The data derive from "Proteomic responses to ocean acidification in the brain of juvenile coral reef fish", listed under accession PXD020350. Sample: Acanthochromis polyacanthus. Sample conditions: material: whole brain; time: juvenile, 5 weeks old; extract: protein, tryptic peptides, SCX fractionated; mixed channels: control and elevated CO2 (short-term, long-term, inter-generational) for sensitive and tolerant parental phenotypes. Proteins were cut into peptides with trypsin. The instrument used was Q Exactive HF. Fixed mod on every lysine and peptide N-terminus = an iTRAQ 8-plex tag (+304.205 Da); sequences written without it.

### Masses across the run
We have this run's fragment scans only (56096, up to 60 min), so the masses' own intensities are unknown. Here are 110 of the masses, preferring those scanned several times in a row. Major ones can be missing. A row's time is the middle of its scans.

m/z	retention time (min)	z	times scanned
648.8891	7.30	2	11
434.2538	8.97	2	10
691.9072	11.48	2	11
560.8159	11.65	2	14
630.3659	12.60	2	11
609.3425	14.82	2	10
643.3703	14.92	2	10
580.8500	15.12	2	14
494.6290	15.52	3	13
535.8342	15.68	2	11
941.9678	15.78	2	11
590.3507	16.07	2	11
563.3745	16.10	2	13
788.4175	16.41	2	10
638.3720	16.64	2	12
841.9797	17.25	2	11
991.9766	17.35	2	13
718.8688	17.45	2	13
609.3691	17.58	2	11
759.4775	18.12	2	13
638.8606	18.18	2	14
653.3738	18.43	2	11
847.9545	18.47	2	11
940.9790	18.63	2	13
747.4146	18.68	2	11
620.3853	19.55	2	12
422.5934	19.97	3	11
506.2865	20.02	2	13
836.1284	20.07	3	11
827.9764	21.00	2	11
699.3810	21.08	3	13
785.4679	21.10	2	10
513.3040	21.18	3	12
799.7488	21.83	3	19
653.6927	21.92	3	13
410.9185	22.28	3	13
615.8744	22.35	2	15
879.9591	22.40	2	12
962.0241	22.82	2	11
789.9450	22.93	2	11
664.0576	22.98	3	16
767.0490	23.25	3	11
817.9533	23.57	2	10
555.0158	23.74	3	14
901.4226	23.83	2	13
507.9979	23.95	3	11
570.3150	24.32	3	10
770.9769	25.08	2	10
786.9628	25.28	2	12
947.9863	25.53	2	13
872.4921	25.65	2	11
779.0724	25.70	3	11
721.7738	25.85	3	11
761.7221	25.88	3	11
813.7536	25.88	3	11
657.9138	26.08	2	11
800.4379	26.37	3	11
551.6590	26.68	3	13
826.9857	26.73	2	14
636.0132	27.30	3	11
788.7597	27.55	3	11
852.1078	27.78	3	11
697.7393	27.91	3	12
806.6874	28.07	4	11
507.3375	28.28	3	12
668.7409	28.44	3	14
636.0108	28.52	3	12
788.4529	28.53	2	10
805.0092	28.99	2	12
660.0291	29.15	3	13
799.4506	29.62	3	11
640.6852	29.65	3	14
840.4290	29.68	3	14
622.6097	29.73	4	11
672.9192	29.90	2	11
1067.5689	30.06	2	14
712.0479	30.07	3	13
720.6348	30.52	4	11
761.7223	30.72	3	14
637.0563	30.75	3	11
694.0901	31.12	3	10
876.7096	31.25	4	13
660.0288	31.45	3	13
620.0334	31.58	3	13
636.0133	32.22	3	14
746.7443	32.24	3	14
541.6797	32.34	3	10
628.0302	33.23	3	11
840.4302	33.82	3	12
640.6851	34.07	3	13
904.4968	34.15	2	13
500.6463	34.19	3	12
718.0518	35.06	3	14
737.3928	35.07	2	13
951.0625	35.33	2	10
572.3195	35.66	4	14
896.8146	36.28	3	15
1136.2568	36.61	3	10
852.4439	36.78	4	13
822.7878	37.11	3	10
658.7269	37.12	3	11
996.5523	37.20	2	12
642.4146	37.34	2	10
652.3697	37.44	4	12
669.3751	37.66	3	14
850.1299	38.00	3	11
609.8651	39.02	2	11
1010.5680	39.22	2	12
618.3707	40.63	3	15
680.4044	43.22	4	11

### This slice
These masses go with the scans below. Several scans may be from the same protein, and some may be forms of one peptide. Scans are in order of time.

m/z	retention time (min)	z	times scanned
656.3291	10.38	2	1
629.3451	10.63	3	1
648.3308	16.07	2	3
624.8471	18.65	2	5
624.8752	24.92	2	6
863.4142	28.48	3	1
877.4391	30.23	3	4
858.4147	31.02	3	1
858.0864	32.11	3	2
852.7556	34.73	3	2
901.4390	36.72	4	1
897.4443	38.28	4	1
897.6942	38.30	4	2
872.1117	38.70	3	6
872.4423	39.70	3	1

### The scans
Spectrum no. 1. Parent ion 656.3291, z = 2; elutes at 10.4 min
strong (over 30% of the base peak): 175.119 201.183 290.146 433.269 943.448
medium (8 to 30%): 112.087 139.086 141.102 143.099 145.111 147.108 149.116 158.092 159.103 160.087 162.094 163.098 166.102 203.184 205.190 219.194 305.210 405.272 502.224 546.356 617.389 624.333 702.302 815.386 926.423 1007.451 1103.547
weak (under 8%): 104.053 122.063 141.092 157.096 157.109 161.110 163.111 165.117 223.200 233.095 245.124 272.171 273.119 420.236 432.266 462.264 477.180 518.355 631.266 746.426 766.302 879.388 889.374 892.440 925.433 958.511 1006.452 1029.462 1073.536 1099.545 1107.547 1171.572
Assigned peaks:
m/z 175.119: y1 +R
m/z 290.146: y2 +D
m/z 766.302: y6
m/z 879.388: y7 +I
m/z 433.269: b1 +Q
m/z 546.356: b2 +I
m/z 617.389: b3 +A
m/z 746.426: b4 +E
m/z 157.109: y1-H2O
m/z 158.092: y1-NH3
m/z 273.119: y2-NH3
m/z 502.224: y4-CH4SO
m/z 631.266: y5-CH4SO
m/z 702.302: y6-CH4SO
m/z 815.386: y7-CH4SO
m/z 958.511: b6-CH4SO
m/z 1073.536: b7-CH4SO
m/z 405.272: a1
m/z 518.355: a2
m/z 624.333: parent-CH4SO++
m/z 104.053: imm M
m/z 112.087: imm R-NH3
m/z 305.210: tag ion
Suggested sequence: QIAEM[Oxidation]EDR [99%]
From: Neuronal intermediate filament family member 1 (A0A3Q1FXX1)

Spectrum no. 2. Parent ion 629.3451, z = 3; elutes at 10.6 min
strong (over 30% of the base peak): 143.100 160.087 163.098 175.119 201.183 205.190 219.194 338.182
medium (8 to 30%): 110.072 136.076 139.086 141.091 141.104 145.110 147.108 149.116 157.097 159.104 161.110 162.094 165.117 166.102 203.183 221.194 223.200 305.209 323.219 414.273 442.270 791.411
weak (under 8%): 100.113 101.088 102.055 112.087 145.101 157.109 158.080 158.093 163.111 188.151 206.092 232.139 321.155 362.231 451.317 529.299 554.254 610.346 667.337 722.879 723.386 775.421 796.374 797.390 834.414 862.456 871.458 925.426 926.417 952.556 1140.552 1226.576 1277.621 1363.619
Assigned peaks:
m/z 175.119: y1 +R
m/z 338.182: y2 +Y
m/z 554.254: y4 +SE
m/z 667.337: y5 +L
m/z 796.374: y6 +E
m/z 925.426: y7 +E
m/z 722.879: y9++ +SK
m/z 442.270: b1 +H
m/z 529.299: b2 +S
m/z 610.346: b5++ +KEE
m/z 157.109: y1-H2O
m/z 158.093: y1-NH3
m/z 321.155: y2-NH3
m/z 414.273: a1
m/z 102.055: imm E
m/z 110.072: imm H
m/z 112.087: imm R-NH3
m/z 136.076: imm Y
m/z 305.209: tag ion
m/z 723.386: y9++ isotope
Suggested sequence: HSKEELSEYR [99%]
From: Neuronal intermediate filament family member 1 (A0A3Q1FXX1)

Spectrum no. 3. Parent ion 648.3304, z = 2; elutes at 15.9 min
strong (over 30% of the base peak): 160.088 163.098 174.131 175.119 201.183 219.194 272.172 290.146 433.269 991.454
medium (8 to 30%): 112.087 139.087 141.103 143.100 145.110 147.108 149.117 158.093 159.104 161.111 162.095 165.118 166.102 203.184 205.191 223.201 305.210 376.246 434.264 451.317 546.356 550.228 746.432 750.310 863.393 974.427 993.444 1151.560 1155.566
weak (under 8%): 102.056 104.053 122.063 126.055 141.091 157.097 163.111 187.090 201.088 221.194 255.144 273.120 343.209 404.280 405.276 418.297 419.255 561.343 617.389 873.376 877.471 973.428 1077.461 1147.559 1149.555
Against scan 1, the neutral mass is about 16.00 Da lighter. The peaks in common include scan 1's b1, b2, b3, b4, y1 and y2. Moved by the same mass: that scan's y6 to 750.310, y7 to 863.393.
Assigned peaks:
m/z 175.119: y1 +R
m/z 290.146: y2 +D
m/z 550.228: y4 +ME
m/z 750.310: y6 +AE
m/z 863.393: y7 +I
m/z 433.269: b1 +Q
m/z 546.356: b2 +I
m/z 617.389: b3 +A
m/z 746.432: b4 +E
m/z 877.471: b5 +M
m/z 158.093: y1-NH3
m/z 273.120: y2-NH3
m/z 405.276: a1
m/z 102.056: imm E
m/z 104.053: imm M
m/z 112.087: imm R-NH3
m/z 305.210: tag ion
Suggested sequence: QIAEMEDR [99%]
From: Neuronal intermediate filament family member 1 (A0A3Q1FXX1)

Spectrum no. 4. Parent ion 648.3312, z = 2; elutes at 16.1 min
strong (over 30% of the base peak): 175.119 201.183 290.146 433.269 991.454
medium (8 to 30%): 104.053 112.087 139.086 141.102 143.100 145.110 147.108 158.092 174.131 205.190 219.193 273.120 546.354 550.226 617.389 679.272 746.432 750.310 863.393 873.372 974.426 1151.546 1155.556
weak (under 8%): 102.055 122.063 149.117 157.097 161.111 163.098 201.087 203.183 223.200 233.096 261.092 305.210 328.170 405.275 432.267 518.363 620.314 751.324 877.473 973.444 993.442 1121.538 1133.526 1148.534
Same precursor as scan 3 and at about the same time. Recurring here: that scan's b3, b4, b5, y1, y2, y4, y6 and y7.
Assigned peaks:
m/z 175.119: y1 +R
m/z 290.146: y2 +D
m/z 550.226: y4 +ME
m/z 679.272: y5 +E
m/z 750.310: y6 +A
m/z 863.393: y7 +I
m/z 433.269: b1 +Q
m/z 546.354: b2 +I
m/z 617.389: b3 +A
m/z 746.432: b4 +E
m/z 877.473: b5 +M
m/z 1121.538: b7 +ED
m/z 158.092: y1-NH3
m/z 273.120: y2-NH3
m/z 405.275: a1
m/z 518.363: a2
m/z 201.087: int. AE
m/z 233.096: int. EM-CO
m/z 261.092: int. EM
m/z 102.055: imm E
m/z 104.053: imm M
m/z 112.087: imm R-NH3
m/z 305.210: tag ion
Suggested sequence: QIAEMEDR [99%]
From: Neuronal intermediate filament family member 1 (A0A3Q1FXX1)

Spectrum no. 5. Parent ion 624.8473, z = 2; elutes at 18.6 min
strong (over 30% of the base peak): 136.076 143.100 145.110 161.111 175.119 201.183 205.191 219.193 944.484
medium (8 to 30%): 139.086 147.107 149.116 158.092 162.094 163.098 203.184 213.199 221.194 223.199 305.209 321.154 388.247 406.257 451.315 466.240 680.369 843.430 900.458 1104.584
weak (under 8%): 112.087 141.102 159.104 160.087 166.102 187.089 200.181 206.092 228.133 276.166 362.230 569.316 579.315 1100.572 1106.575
Assigned peaks:
m/z 175.119: y1 +R
m/z 466.240: y4 +GAY
m/z 579.315: y5 +L
m/z 680.369: y6 +T
m/z 843.430: y7 +Y
m/z 406.257: b1 +T
m/z 569.316: b2 +Y
m/z 158.092: y1-NH3
m/z 321.154: y2-NH3
m/z 112.087: imm R-NH3
m/z 136.076: imm Y
m/z 305.209: tag ion
Suggested sequence: TYTLGAYR [99%]
From: Neuronal intermediate filament family member 1 (A0A3Q1FXX1)

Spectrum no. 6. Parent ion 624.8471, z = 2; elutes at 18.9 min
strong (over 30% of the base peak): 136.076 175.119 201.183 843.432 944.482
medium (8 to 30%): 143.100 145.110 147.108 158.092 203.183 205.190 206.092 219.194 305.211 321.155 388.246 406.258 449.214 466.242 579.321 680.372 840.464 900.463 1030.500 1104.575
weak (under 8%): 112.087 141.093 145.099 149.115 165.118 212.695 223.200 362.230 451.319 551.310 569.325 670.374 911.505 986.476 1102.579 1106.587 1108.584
The same precursor as scan 5 and at about the same time. The peaks in common include that scan's b1, b2, y1, y4, y5, y6 and y7.
Assigned peaks:
m/z 175.119: y1 +R
m/z 466.242: y4 +GAY
m/z 579.321: y5 +L
m/z 680.372: y6 +T
m/z 843.432: y7 +Y
m/z 406.258: b1 +T
m/z 569.325: b2 +Y
m/z 670.374: b3 +T
m/z 840.464: b5 +LG
m/z 911.505: b6 +A
m/z 158.092: y1-NH3
m/z 321.155: y2-NH3
m/z 449.214: y4-NH3
m/z 551.310: b2-H2O
m/z 112.087: imm R-NH3
m/z 136.076: imm Y
m/z 305.211: tag ion
Suggested sequence: TYTLGAYR [99%]
From: Neuronal intermediate filament family member 1 (A0A3Q1FXX1)

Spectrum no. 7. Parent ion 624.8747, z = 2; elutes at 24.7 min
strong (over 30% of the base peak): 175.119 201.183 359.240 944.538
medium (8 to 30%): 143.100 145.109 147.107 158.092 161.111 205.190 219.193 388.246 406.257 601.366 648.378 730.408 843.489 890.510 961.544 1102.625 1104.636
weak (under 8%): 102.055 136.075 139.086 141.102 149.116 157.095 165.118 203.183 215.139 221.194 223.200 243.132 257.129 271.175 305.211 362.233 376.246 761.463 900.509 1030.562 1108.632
Assigned peaks:
m/z 175.119: y1 +R
m/z 359.240: y3 +AL
m/z 601.366: y5 +IE
m/z 730.408: y6 +E
m/z 843.489: y7 +L
m/z 406.257: b1 +T
m/z 648.378: b3 +LE
m/z 761.463: b4 +I
m/z 890.510: b5 +E
m/z 961.544: b6 +A
m/z 158.092: y1-NH3
m/z 271.175: y2-NH3
m/z 215.139: int. LE-CO
m/z 243.132: int. LE
m/z 102.055: imm E
m/z 305.211: tag ion
Suggested sequence: TLEIEALR [99%]
From: Neuronal intermediate filament family member 1 (A0A3Q1FXX1)

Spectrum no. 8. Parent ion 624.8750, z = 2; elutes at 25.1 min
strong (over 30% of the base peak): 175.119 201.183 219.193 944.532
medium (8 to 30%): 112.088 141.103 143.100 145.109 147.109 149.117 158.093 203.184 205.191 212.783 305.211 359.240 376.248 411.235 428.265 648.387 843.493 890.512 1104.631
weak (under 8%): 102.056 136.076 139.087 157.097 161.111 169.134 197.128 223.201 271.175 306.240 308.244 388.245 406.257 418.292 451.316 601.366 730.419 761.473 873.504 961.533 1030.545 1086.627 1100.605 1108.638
Same precursor as scan 7 and at about the same time. The peaks in common include that scan's b1, b3, b4, b5, y1, y3, y5 and y7.
Assigned peaks:
m/z 175.119: y1 +R
m/z 359.240: y3 +AL
m/z 601.366: y5 +IE
m/z 843.493: y7 +LE
m/z 406.257: b1 +T
m/z 648.387: b3 +LE
m/z 761.473: b4 +I
m/z 890.512: b5 +E
m/z 158.093: y1-NH3
m/z 271.175: y2-NH3
m/z 102.056: imm E
m/z 112.088: imm R-NH3
m/z 305.211: tag ion
Suggested sequence: TLEIEALR [99%]
From: Neuronal intermediate filament family member 1 (A0A3Q1FXX1)

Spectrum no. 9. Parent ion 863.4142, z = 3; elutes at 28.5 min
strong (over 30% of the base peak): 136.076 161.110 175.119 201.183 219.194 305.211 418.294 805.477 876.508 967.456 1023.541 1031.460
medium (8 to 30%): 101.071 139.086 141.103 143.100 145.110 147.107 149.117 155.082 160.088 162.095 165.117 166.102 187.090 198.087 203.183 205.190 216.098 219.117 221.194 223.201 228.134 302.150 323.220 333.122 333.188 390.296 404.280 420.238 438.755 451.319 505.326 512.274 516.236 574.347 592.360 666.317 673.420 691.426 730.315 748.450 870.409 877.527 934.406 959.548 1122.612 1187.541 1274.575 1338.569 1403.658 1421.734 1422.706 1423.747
Assigned peaks:
m/z 175.119: y1 +R
m/z 333.188: y3 +SA
m/z 730.315: y6 +SYM[Oxidation]
m/z 934.406: y8 +GF
m/z 1031.460: y9 +P
m/z 516.236: y9++
m/z 1338.569: y12 +SGY
m/z 418.294: b1 +L
m/z 505.326: b2 +S
m/z 592.360: b3 +S
m/z 691.426: b4 +V
m/z 748.450: b5 +G
m/z 805.477: b6 +G
m/z 876.508: b7 +A
m/z 1023.541: b8 +M[Oxidation]
m/z 1122.612: b9 +V
m/z 666.317: y6-CH4SO
m/z 870.409: y8-CH4SO
m/z 967.456: y9-CH4SO
m/z 1187.541: y11-CH4SO
m/z 1274.575: y12-CH4SO
m/z 574.347: b3-H2O
m/z 673.420: b4-H2O
m/z 959.548: b8-CH4SO
m/z 390.296: a1
m/z 155.082: int. PG
m/z 198.087: int. QS-H2O
m/z 216.098: int. QS
m/z 228.134: int. VQ
m/z 302.150: int. PGF
m/z 333.122: int. GGAM[Oxidation]
m/z 101.071: imm Q
m/z 136.076: imm Y
m/z 305.211: tag ion
Suggested sequence: LSSVGGAM[Oxidation]VQSGYPGFSYM[Oxidation]SAR [99%]
From: Neuronal intermediate filament family member 1 (A0A3Q1FXX1)

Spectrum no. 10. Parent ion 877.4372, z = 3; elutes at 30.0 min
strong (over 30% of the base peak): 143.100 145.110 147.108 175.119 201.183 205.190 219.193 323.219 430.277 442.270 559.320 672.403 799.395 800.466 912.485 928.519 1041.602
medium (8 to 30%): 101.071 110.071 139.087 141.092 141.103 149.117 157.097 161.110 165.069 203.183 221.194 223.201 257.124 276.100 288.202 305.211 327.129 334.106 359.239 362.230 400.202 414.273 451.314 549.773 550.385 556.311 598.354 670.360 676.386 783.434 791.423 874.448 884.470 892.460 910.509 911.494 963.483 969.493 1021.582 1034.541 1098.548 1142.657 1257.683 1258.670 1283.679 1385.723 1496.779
Assigned peaks:
m/z 175.119: y1 +R
m/z 288.202: y2 +L
m/z 359.239: y3 +A
m/z 430.277: y4 +A
m/z 559.320: y5 +E
m/z 672.403: y6 +L
m/z 800.466: y7 +Q
m/z 928.519: y8 +Q
m/z 1041.602: y9 +I
m/z 1142.657: y10 +T
m/z 1257.683: y11 +D
m/z 1385.723: y12 +Q
m/z 442.270: b1 +H
m/z 556.311: b2 +N
m/z 670.360: b3 +N
m/z 799.395: b4 +E
m/z 400.202: b4++
m/z 912.485: b5 +I
m/z 969.493: b6 +G
m/z 1098.548: b7 +E
m/z 549.773: b7++
m/z 783.434: y7-NH3
m/z 910.509: y8-H2O
m/z 911.494: y8-NH3
m/z 414.273: a1
m/z 257.124: int. QQ
m/z 276.100: int. M[Oxidation]Q
m/z 334.106: int. GEM[Oxidation]
m/z 101.071: imm Q
m/z 110.071: imm H
m/z 305.211: tag ion
Suggested sequence: HNNEIGEM[Oxidation]QDTIQQLEAALR [90%]
From: Neuronal intermediate filament family member 1 (A0A3Q1FXX1)

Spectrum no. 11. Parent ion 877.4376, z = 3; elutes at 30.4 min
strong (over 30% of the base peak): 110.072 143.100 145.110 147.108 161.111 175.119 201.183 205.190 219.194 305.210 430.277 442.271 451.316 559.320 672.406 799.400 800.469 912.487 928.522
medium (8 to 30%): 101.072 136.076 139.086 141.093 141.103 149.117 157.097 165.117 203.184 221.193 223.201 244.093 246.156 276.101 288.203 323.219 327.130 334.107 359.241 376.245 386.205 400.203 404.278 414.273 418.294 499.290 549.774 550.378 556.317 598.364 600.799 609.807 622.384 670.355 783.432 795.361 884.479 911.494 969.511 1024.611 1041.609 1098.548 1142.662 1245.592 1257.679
The same precursor as scan 10 and at about the same time. Recurring here: scan 10's y4, y5, y6, y7, y8, y9, y10 and y11.
Assigned peaks:
m/z 175.119: y1 +R
m/z 288.203: y2 +L
m/z 359.241: y3 +A
m/z 430.277: y4 +A
m/z 559.320: y5 +E
m/z 672.406: y6 +L
m/z 800.469: y7 +Q
m/z 928.522: y8 +Q
m/z 1041.609: y9 +I
m/z 1142.662: y10 +T
m/z 1257.679: y11 +D
m/z 442.271: b1 +H
m/z 556.317: b2 +N
m/z 670.355: b3 +N
m/z 799.400: b4 +E
m/z 400.203: b4++
m/z 912.487: b5 +I
m/z 969.511: b6 +G
m/z 1098.548: b7 +E
m/z 549.774: b7++
m/z 1245.592: b8 +M[Oxidation]
m/z 795.361: b11++ +QDT
m/z 783.432: y7-NH3
m/z 911.494: y8-NH3
m/z 414.273: a1
m/z 244.093: int. NE
m/z 276.101: int. M[Oxidation]Q
m/z 334.107: int. GEM[Oxidation]
m/z 101.072: imm Q
m/z 110.072: imm H
m/z 305.210: tag ion
Suggested sequence: HNNEIGEM[Oxidation]QDTIQQLEAALR [99%]
From: Neuronal intermediate filament family member 1 (A0A3Q1FXX1)

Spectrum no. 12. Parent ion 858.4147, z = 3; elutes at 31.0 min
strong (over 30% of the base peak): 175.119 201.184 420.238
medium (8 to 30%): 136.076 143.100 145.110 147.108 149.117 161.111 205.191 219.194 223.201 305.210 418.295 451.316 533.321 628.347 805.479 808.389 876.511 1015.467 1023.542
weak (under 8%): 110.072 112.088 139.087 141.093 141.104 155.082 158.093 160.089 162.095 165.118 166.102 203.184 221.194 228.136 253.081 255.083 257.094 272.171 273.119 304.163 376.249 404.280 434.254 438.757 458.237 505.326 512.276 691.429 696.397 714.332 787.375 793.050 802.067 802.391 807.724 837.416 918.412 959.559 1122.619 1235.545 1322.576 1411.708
Assigned peaks:
m/z 175.119: y1 +R
m/z 714.332: y6
m/z 918.412: y8 +GF
m/z 1015.467: y9 +P
m/z 1235.545: y11 +GY
m/z 1322.576: y12 +S
m/z 418.295: b1 +L
m/z 505.326: b2 +S
m/z 691.429: b4 +SV
m/z 805.479: b6 +GG
m/z 876.511: b7 +A
m/z 1023.542: b8 +M[Oxidation]
m/z 1122.619: b9 +V
m/z 158.093: y1-NH3
m/z 112.088: imm R-NH3
m/z 136.076: imm Y
m/z 305.210: tag ion
Suggested sequence: LSSVGGAM[Oxidation]VQ[Deamidated]SGYPGFSYMSAR [45%] / LSSVGGAM[Oxidation]VQSGYPGFSYMSAR with an M+1 precursor [45%]
Deamidation and a 13C precursor both add about 1 Da.
From: Neuronal intermediate filament family member 1 (A0A3Q1FXX1)

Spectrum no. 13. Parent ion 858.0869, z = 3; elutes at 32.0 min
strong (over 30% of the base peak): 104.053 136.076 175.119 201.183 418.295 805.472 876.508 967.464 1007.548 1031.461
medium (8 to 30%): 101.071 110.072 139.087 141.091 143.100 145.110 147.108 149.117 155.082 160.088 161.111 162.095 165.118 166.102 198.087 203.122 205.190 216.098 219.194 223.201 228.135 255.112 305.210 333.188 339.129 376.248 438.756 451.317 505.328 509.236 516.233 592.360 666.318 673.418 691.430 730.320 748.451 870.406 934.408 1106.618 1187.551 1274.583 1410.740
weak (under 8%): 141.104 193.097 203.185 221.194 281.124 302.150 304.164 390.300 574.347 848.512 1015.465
Against scan 9, this peptide measures about 15.98 Da lighter. Recurring here: that scan's b6, b7, y1, y3, y6, y8, y9 and y9++. Moved by the same mass: scan 9's b8 to 1007.548, b9 to 1106.618.
Assigned peaks:
m/z 175.119: y1 +R
m/z 333.188: y3 +SA
m/z 730.320: y6 +SYM[Oxidation]
m/z 934.408: y8 +GF
m/z 1031.461: y9 +P
m/z 516.233: y9++
m/z 418.295: b1 +L
m/z 505.328: b2 +S
m/z 592.360: b3 +S
m/z 691.430: b4 +V
m/z 748.451: b5 +G
m/z 805.472: b6 +G
m/z 876.508: b7 +A
m/z 1007.548: b8 +M
m/z 1106.618: b9 +V
m/z 666.318: y6-CH4SO
m/z 870.406: y8-CH4SO
m/z 967.464: y9-CH4SO
m/z 1187.551: y11-CH4SO
m/z 1274.583: y12-CH4SO
m/z 574.347: b3-H2O
m/z 673.418: b4-H2O
m/z 390.300: a1
m/z 848.512: a7
m/z 155.082: int. PG
m/z 198.087: int. QS-H2O
m/z 216.098: int. QS
m/z 228.135: int. VQ
m/z 302.150: int. PGF
m/z 101.071: imm Q
m/z 104.053: imm M
m/z 136.076: imm Y
Suggested sequence: LSSVGGAMVQSGYPGFSYM[Oxidation]SAR [99%]
From: Neuronal intermediate filament family member 1 (A0A3Q1FXX1)

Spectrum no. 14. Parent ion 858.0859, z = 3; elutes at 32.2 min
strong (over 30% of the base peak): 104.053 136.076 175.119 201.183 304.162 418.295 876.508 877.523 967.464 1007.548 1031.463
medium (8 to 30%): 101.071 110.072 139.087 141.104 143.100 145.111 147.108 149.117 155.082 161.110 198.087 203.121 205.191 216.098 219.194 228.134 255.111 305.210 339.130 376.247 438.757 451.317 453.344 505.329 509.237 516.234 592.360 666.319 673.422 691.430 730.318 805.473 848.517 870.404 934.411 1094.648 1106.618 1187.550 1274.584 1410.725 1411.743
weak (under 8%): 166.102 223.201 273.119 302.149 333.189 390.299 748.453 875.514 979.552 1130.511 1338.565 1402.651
Same precursor as scan 13 and at about the same time. The peaks in common include scan 13's b8, b9, y1, y3, y6, y8, y9 and y9++.
Assigned peaks:
m/z 175.119: y1 +R
m/z 333.189: y3 +SA
m/z 730.318: y6 +SYM[Oxidation]
m/z 934.411: y8 +GF
m/z 1031.463: y9 +P
m/z 516.234: y9++
m/z 418.295: b1 +L
m/z 505.329: b2 +S
m/z 592.360: b3 +S
m/z 691.430: b4 +V
m/z 748.453: b5 +G
m/z 805.473: b6 +G
m/z 876.508: b7 +A
m/z 1007.548: b8 +M
m/z 1106.618: b9 +V
m/z 666.319: y6-CH4SO
m/z 967.464: y9-CH4SO
m/z 1187.550: y11-CH4SO
m/z 1274.584: y12-CH4SO
m/z 673.422: b4-H2O
m/z 390.299: a1
m/z 848.517: a7
m/z 979.552: a8
m/z 155.082: int. PG
m/z 198.087: int. QS-H2O
m/z 216.098: int. QS
m/z 228.134: int. VQ
m/z 255.111: int. QSG-H2O
m/z 273.119: int. QSG
m/z 302.149: int. PGF
m/z 101.071: imm Q
m/z 104.053: imm M
m/z 136.076: imm Y
m/z 305.210: tag ion
Suggested sequence: LSSVGGAMVQSGYPGFSYM[Oxidation]SAR [99%]
From: Neuronal intermediate filament family member 1 (A0A3Q1FXX1)

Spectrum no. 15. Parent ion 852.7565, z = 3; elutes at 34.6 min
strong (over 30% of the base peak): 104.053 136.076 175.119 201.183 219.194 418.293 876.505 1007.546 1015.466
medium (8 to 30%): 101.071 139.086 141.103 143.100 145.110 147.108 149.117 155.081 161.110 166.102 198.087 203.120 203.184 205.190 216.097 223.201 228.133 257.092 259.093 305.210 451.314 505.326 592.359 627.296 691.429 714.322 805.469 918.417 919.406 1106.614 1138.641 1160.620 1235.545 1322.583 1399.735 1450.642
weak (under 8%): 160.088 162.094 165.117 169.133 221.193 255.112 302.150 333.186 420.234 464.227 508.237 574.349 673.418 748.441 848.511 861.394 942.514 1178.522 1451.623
Against scan 14, this peptide measures about 15.99 Da lighter. Recurring here: scan 14's b4, b5, b6, b7, b8, b9, y1 and y3. Moved by the same mass, divided by the ion's charge: that scan's y6 to 714.322, y8 to 918.417, y9 to 1015.466, y9++ to 508.237.
Assigned peaks:
m/z 175.119: y1 +R
m/z 333.186: y3 +SA
m/z 464.227: y4 +M
m/z 627.296: y5 +Y
m/z 714.322: y6 +S
m/z 861.394: y7 +F
m/z 918.417: y8 +G
m/z 1015.466: y9 +P
m/z 508.237: y9++
m/z 1178.522: y10 +Y
m/z 1235.545: y11 +G
m/z 1322.583: y12 +S
m/z 1450.642: y13 +Q
m/z 418.293: b1 +L
m/z 505.326: b2 +S
m/z 592.359: b3 +S
m/z 691.429: b4 +V
m/z 748.441: b5 +G
m/z 805.469: b6 +G
m/z 876.505: b7 +A
m/z 1007.546: b8 +M
m/z 1106.614: b9 +V
m/z 574.349: b3-H2O
m/z 673.418: b4-H2O
m/z 848.511: a7
m/z 155.081: int. PG
m/z 198.087: int. QS-H2O
m/z 216.097: int. QS
m/z 228.133: int. VQ
m/z 302.150: int. AMV
m/z 101.071: imm Q
m/z 104.053: imm M
m/z 136.076: imm Y
m/z 305.210: tag ion
Suggested sequence: LSSVGGAMVQSGYPGFSYMSAR [99%]
From: Neuronal intermediate filament family member 1 (A0A3Q1FXX1)

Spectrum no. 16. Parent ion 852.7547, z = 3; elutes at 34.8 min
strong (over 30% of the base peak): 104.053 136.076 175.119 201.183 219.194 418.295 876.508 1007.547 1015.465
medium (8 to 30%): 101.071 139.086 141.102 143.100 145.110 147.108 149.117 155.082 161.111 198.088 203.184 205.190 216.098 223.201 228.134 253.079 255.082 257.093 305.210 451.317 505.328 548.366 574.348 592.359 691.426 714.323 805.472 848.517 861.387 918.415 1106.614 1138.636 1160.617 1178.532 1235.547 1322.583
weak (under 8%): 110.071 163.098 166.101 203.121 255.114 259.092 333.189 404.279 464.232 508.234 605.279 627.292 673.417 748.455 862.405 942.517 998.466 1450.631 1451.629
The same precursor as scan 15 and at about the same time. Shared peaks include scan 15's y7, y8, y9, y9++, y10, y11, y12 and y13.
Assigned peaks:
m/z 175.119: y1 +R
m/z 333.189: y3 +SA
m/z 464.232: y4 +M
m/z 627.292: y5 +Y
m/z 714.323: y6 +S
m/z 861.387: y7 +F
m/z 918.415: y8 +G
m/z 1015.465: y9 +P
m/z 508.234: y9++
m/z 1178.532: y10 +Y
m/z 1235.547: y11 +G
m/z 1322.583: y12 +S
m/z 1450.631: y13 +Q
m/z 418.295: b1 +L
m/z 505.328: b2 +S
m/z 592.359: b3 +S
m/z 691.426: b4 +V
m/z 748.455: b5 +G
m/z 805.472: b6 +G
m/z 876.508: b7 +A
m/z 1007.547: b8 +M
m/z 1106.614: b9 +V
m/z 574.348: b3-H2O
m/z 673.417: b4-H2O
m/z 848.517: a7
m/z 155.082: int. PG
m/z 198.088: int. QS-H2O
m/z 216.098: int. QS
m/z 228.134: int. VQ
m/z 101.071: imm Q
m/z 104.053: imm M
m/z 136.076: imm Y
m/z 305.210: tag ion
m/z 1451.629: y13 isotope
Suggested sequence: LSSVGGAMVQSGYPGFSYMSAR [99%]
From: Neuronal intermediate filament family member 1 (A0A3Q1FXX1)

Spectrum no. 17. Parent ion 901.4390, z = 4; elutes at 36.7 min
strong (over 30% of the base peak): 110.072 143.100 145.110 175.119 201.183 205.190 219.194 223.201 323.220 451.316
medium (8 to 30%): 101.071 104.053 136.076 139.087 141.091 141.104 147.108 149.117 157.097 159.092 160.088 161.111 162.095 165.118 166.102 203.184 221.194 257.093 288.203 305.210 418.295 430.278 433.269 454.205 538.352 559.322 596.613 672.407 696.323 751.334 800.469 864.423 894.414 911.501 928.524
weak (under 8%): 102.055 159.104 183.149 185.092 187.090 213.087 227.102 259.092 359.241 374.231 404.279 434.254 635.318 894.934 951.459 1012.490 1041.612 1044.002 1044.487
Against scan 11, the neutral mass is about 972.44 Da heavier. Shared peaks include scan 11's y2, y3, y4, y5, y6, y7, y8 and y9.
Assigned peaks:
m/z 175.119: y1 +R
m/z 288.203: y2 +L
m/z 359.241: y3 +A
m/z 430.278: y4 +A
m/z 559.322: y5 +E
m/z 672.407: y6 +L
m/z 800.469: y7 +Q
m/z 928.524: y8 +Q
m/z 1041.612: y9 +I
m/z 433.269: b1 +Q
m/z 894.414: b12++
m/z 596.613: b12+++
m/z 1044.002: b15++ +IGE
m/z 696.323: b15+++
m/z 911.501: y8-NH3
m/z 101.071: imm Q
m/z 102.055: imm E
m/z 104.053: imm M
m/z 110.072: imm H
Suggested sequence: QIAEM[Oxidation]EDRHNNEIGEMQDTIQQLEAALR [85%] / other [15%]
From: Neuronal intermediate filament family member 1 (A0A3Q1FXX1)

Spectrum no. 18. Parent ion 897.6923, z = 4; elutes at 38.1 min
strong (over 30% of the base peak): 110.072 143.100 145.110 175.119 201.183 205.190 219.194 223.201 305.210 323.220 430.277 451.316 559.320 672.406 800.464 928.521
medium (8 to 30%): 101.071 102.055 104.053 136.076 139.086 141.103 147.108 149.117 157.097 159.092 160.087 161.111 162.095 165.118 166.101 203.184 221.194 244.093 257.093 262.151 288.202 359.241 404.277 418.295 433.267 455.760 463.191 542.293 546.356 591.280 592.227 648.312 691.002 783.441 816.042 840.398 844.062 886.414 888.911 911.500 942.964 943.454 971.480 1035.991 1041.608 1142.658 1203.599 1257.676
Assigned peaks:
m/z 175.119: y1 +R
m/z 288.202: y2 +L
m/z 359.241: y3 +A
m/z 430.277: y4 +A
m/z 559.320: y5 +E
m/z 672.406: y6 +L
m/z 800.464: y7 +Q
m/z 928.521: y8 +Q
m/z 1041.608: y9 +I
m/z 1142.658: y10 +T
m/z 1257.676: y11 +D
m/z 433.267: b1 +Q
m/z 546.356: b2 +I
m/z 886.414: b12++
m/z 591.280: b12+++
m/z 942.964: b13++ +I
m/z 971.480: b14++ +G
m/z 1035.991: b15++ +E
m/z 691.002: b15+++
m/z 542.293: y5-NH3
m/z 783.441: y7-NH3
m/z 911.500: y8-NH3
m/z 455.760: y8-H2O++
m/z 101.071: imm Q
m/z 102.055: imm E
m/z 104.053: imm M
m/z 110.072: imm H
m/z 305.210: tag ion
Suggested sequence: QIAEMEDRHNNEIGEMQDTIQQLEAALR with an M+1 precursor [95%]
From: Neuronal intermediate filament family member 1 (A0A3Q1FXX1)

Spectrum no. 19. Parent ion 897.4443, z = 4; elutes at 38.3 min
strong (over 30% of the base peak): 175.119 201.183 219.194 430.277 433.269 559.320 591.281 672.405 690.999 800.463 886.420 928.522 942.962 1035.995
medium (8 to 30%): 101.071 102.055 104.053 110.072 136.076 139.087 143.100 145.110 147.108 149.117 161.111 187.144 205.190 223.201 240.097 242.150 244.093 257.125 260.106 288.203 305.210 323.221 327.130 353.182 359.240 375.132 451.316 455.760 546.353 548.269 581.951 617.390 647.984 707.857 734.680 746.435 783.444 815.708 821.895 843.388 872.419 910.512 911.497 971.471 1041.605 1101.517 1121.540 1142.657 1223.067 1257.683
Compared with scan 17, this peptide measures about 15.98 Da lighter. Recurring here: that scan's y2, y3, y4, y5, y6, y7, y8 and y9. Moved by the same mass, divided by the ion's charge: that scan's b12++ to 886.420, b12+++ to 591.281, b15++ to 1035.995, b15+++ to 690.999.
Assigned peaks:
m/z 175.119: y1 +R
m/z 288.203: y2 +L
m/z 359.240: y3 +A
m/z 430.277: y4 +A
m/z 559.320: y5 +E
m/z 672.405: y6 +L
m/z 800.463: y7 +Q
m/z 928.522: y8 +Q
m/z 1041.605: y9 +I
m/z 1142.657: y10 +T
m/z 1257.683: y11 +D
m/z 433.269: b1 +Q
m/z 546.353: b2 +I
m/z 617.390: b3 +A
m/z 746.435: b4 +E
m/z 1121.540: b7 +MED
m/z 707.857: b9++ +RH
m/z 821.895: b11++ +NN
m/z 548.269: b11+++
m/z 886.420: b12++ +E
m/z 591.281: b12+++
m/z 942.962: b13++ +I
m/z 971.471: b14++ +G
m/z 647.984: b14+++
m/z 1035.995: b15++ +E
m/z 690.999: b15+++
m/z 1101.517: b16++ +M
m/z 734.680: b16+++
m/z 1223.067: b18++ +QD
m/z 815.708: b18+++
m/z 910.512: y8-H2O
m/z 911.497: y8-NH3
m/z 455.760: y8-H2O++
m/z 242.150: int. IQ
m/z 244.093: int. NE
m/z 257.125: int. QQ
m/z 260.106: int. MQ
m/z 375.132: int. MQD
m/z 101.071: imm Q
m/z 102.055: imm E
m/z 104.053: imm M
m/z 110.072: imm H
m/z 305.210: tag ion
Suggested sequence: QIAEMEDRHNNEIGEMQDTIQQLEAALR [99%]
From: Neuronal intermediate filament family member 1 (A0A3Q1FXX1)

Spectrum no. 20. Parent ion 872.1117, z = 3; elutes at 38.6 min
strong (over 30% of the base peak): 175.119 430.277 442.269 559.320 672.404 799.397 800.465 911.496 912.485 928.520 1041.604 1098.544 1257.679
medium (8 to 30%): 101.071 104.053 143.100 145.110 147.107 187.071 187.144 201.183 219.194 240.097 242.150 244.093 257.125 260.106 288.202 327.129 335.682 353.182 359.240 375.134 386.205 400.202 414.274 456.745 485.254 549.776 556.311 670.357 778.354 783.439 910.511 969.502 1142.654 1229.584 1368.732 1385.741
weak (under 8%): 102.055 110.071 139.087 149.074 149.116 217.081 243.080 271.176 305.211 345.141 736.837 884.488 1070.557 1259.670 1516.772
Compared with scan 10, this peptide measures about 15.98 Da lighter. Shared peaks include scan 10's y5, y6, y7, y8, y9, y10, y11 and y12.
Assigned peaks:
m/z 175.119: y1 +R
m/z 288.202: y2 +L
m/z 359.240: y3 +A
m/z 430.277: y4 +A
m/z 559.320: y5 +E
m/z 672.404: y6 +L
m/z 800.465: y7 +Q
m/z 928.520: y8 +Q
m/z 1041.604: y9 +I
m/z 1142.654: y10 +T
m/z 1257.679: y11 +D
m/z 1385.741: y12 +Q
m/z 1516.772: y13 +M
m/z 442.269: b1 +H
m/z 556.311: b2 +N
m/z 670.357: b3 +N
m/z 335.682: b3++
m/z 799.397: b4 +E
m/z 400.202: b4++
m/z 912.485: b5 +I
m/z 456.745: b5++
m/z 969.502: b6 +G
m/z 485.254: b6++
m/z 1098.544: b7 +E
m/z 549.776: b7++
m/z 1229.584: b8 +M
m/z 736.837: b10++ +QD
m/z 271.176: y2-NH3
m/z 783.439: y7-NH3
m/z 910.511: y8-H2O
m/z 911.496: y8-NH3
m/z 778.354: b11-H2O++
m/z 414.274: a1
m/z 884.488: a5
m/z 1070.557: a7
m/z 187.071: int. GE
m/z 217.081: int. DT
m/z 242.150: int. IQ
m/z 244.093: int. NE
m/z 257.125: int. QQ
m/z 260.106: int. MQ
m/z 327.129: int. QDT-H2O
m/z 345.141: int. QDT
m/z 375.134: int. MQD
m/z 101.071: imm Q
m/z 102.055: imm E
m/z 104.053: imm M
m/z 110.071: imm H
m/z 305.211: tag ion
Suggested sequence: HNNEIGEMQDTIQQLEAALR [99%]
From: Neuronal intermediate filament family member 1 (A0A3Q1FXX1)

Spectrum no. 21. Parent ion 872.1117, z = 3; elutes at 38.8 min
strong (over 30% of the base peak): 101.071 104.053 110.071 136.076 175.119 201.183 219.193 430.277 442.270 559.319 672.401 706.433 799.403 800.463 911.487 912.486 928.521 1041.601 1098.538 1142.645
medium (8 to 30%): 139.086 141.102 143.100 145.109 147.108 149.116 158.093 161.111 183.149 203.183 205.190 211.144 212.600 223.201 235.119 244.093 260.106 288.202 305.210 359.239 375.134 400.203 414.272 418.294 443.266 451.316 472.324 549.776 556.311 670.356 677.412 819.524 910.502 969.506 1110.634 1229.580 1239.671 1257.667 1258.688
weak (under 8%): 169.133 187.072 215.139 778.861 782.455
The same precursor as scan 20 and at about the same time. The peaks in common include that scan's y4, y5, y6, y7, y8, y9, y10 and y11.
Assigned peaks:
m/z 175.119: y1 +R
m/z 288.202: y2 +L
m/z 359.239: y3 +A
m/z 430.277: y4 +A
m/z 559.319: y5 +E
m/z 672.401: y6 +L
m/z 800.463: y7 +Q
m/z 928.521: y8 +Q
m/z 1041.601: y9 +I
m/z 1142.645: y10 +T
m/z 1257.667: y11 +D
m/z 442.270: b1 +H
m/z 556.311: b2 +N
m/z 670.356: b3 +N
m/z 799.403: b4 +E
m/z 400.203: b4++
m/z 912.486: b5 +I
m/z 969.506: b6 +G
m/z 1098.538: b7 +E
m/z 549.776: b7++
m/z 1229.580: b8 +M
m/z 158.093: y1-NH3
m/z 782.455: y7-H2O
m/z 910.502: y8-H2O
m/z 911.487: y8-NH3
m/z 1239.671: y11-H2O
m/z 778.861: b11-NH3++
m/z 414.272: a1
m/z 187.072: int. GE
m/z 215.139: int. TI
m/z 244.093: int. NE
m/z 260.106: int. MQ
m/z 375.134: int. MQD
m/z 101.071: imm Q
m/z 104.053: imm M
m/z 110.071: imm H
m/z 305.210: tag ion
Suggested sequence: HNNEIGEMQDTIQQLEAALR [99%]
From: Neuronal intermediate filament family member 1 (A0A3Q1FXX1)

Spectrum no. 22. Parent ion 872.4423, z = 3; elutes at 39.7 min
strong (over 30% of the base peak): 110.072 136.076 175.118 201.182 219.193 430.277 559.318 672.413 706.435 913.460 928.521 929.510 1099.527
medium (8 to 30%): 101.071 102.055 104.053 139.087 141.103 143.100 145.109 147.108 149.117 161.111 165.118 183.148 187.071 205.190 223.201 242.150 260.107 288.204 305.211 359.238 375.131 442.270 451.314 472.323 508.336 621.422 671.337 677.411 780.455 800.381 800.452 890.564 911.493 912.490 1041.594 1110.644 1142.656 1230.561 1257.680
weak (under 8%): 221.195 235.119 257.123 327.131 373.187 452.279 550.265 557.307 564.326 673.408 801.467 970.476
Relative to scan 20, this peptide measures about 0.99 Da heavier. Shared peaks include scan 20's y4, y5, y6, y7, y8, y9, y10 and y11. Moved by the same mass: that scan's b2 to 557.307, b3 to 671.337, b4 to 800.381, b5 to 913.460, b6 to 970.476.
Assigned peaks:
m/z 175.118: y1 +R
m/z 288.204: y2 +L
m/z 359.238: y3 +A
m/z 430.277: y4 +A
m/z 559.318: y5 +E
m/z 672.413: y6 +L
m/z 800.452: y7 +Q
m/z 928.521: y8 +Q
m/z 1041.594: y9 +I
m/z 1142.656: y10 +T
m/z 1257.680: y11 +D
m/z 442.270: b1 +H
m/z 557.307: b2 +N[Deamidated]
m/z 671.337: b3 +N
m/z 800.381: b4 +E
m/z 913.460: b5 +I
m/z 970.476: b6 +G
m/z 1099.527: b7 +E
m/z 550.265: b7++
m/z 1230.561: b8 +M
m/z 911.493: y8-NH3
m/z 187.071: int. GE
m/z 242.150: int. IQ
m/z 257.123: int. QQ
m/z 260.107: int. MQ
m/z 375.131: int. MQD
m/z 101.071: imm Q
m/z 102.055: imm E
m/z 104.053: imm M
m/z 110.072: imm H
m/z 305.211: tag ion
m/z 912.490: y8-NH3 isotope
Suggested sequence: HN[Deamidated]NEIGEMQDTIQQLEAALR [55%] / HNN[Deamidated]EIGEMQDTIQQLEAALR [40%]
Too few site-determining ions to place the modification firmly.
From: Neuronal intermediate filament family member 1 (A0A3Q1FXX1)

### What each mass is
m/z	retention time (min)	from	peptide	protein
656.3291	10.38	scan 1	QIAEM[Oxidation]EDR	Neuronal intermediate filament family member 1 (A0A3Q1FXX1)
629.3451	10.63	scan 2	HSKEELSEYR	Neuronal intermediate filament family member 1 (A0A3Q1FXX1)
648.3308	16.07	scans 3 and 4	QIAEMEDR	Neuronal intermediate filament family member 1 (A0A3Q1FXX1)
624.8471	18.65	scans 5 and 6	TYTLGAYR	Neuronal intermediate filament family member 1 (A0A3Q1FXX1)
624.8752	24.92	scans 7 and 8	TLEIEALR	Neuronal intermediate filament family member 1 (A0A3Q1FXX1)
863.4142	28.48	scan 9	LSSVGGAM[Oxidation]VQSGYPGFSYM[Oxidation]SAR	Neuronal intermediate filament family member 1 (A0A3Q1FXX1)
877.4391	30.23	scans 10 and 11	HNNEIGEM[Oxidation]QDTIQQLEAALR	Neuronal intermediate filament family member 1 (A0A3Q1FXX1)
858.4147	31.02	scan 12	LSSVGGAM[Oxidation]VQ[Deamidated]SGYPGFSYMSAR (uncertain)	Neuronal intermediate filament family member 1 (A0A3Q1FXX1)
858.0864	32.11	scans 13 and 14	LSSVGGAMVQSGYPGFSYM[Oxidation]SAR	Neuronal intermediate filament family member 1 (A0A3Q1FXX1)
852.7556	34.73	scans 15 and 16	LSSVGGAMVQSGYPGFSYMSAR	Neuronal intermediate filament family member 1 (A0A3Q1FXX1)
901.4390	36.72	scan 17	QIAEM[Oxidation]EDRHNNEIGEMQDTIQQLEAALR	Neuronal intermediate filament family member 1 (A0A3Q1FXX1)
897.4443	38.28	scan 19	QIAEMEDRHNNEIGEMQDTIQQLEAALR	Neuronal intermediate filament family member 1 (A0A3Q1FXX1)
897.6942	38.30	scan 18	QIAEMEDRHNNEIGEMQDTIQQLEAALR with an M+1 precursor	Neuronal intermediate filament family member 1 (A0A3Q1FXX1)
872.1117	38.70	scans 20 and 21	HNNEIGEMQDTIQQLEAALR	Neuronal intermediate filament family member 1 (A0A3Q1FXX1)
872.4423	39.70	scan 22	HN[Deamidated]NEIGEMQDTIQQLEAALR (site uncertain)	Neuronal intermediate filament family member 1 (A0A3Q1FXX1)

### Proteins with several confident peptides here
- Scans 1, 2, 3, 4, 5, 6, 7, 8, 9, 10, 11, 12, 13, 14, 15, 16, 17, 18, 19, 20, 21 and 22: 7 peptides of Neuronal intermediate filament family member 1 (A0A3Q1FXX1). These scans cover residues 306-315, 322-329, 338-365 and 406-435 of its 524 residues.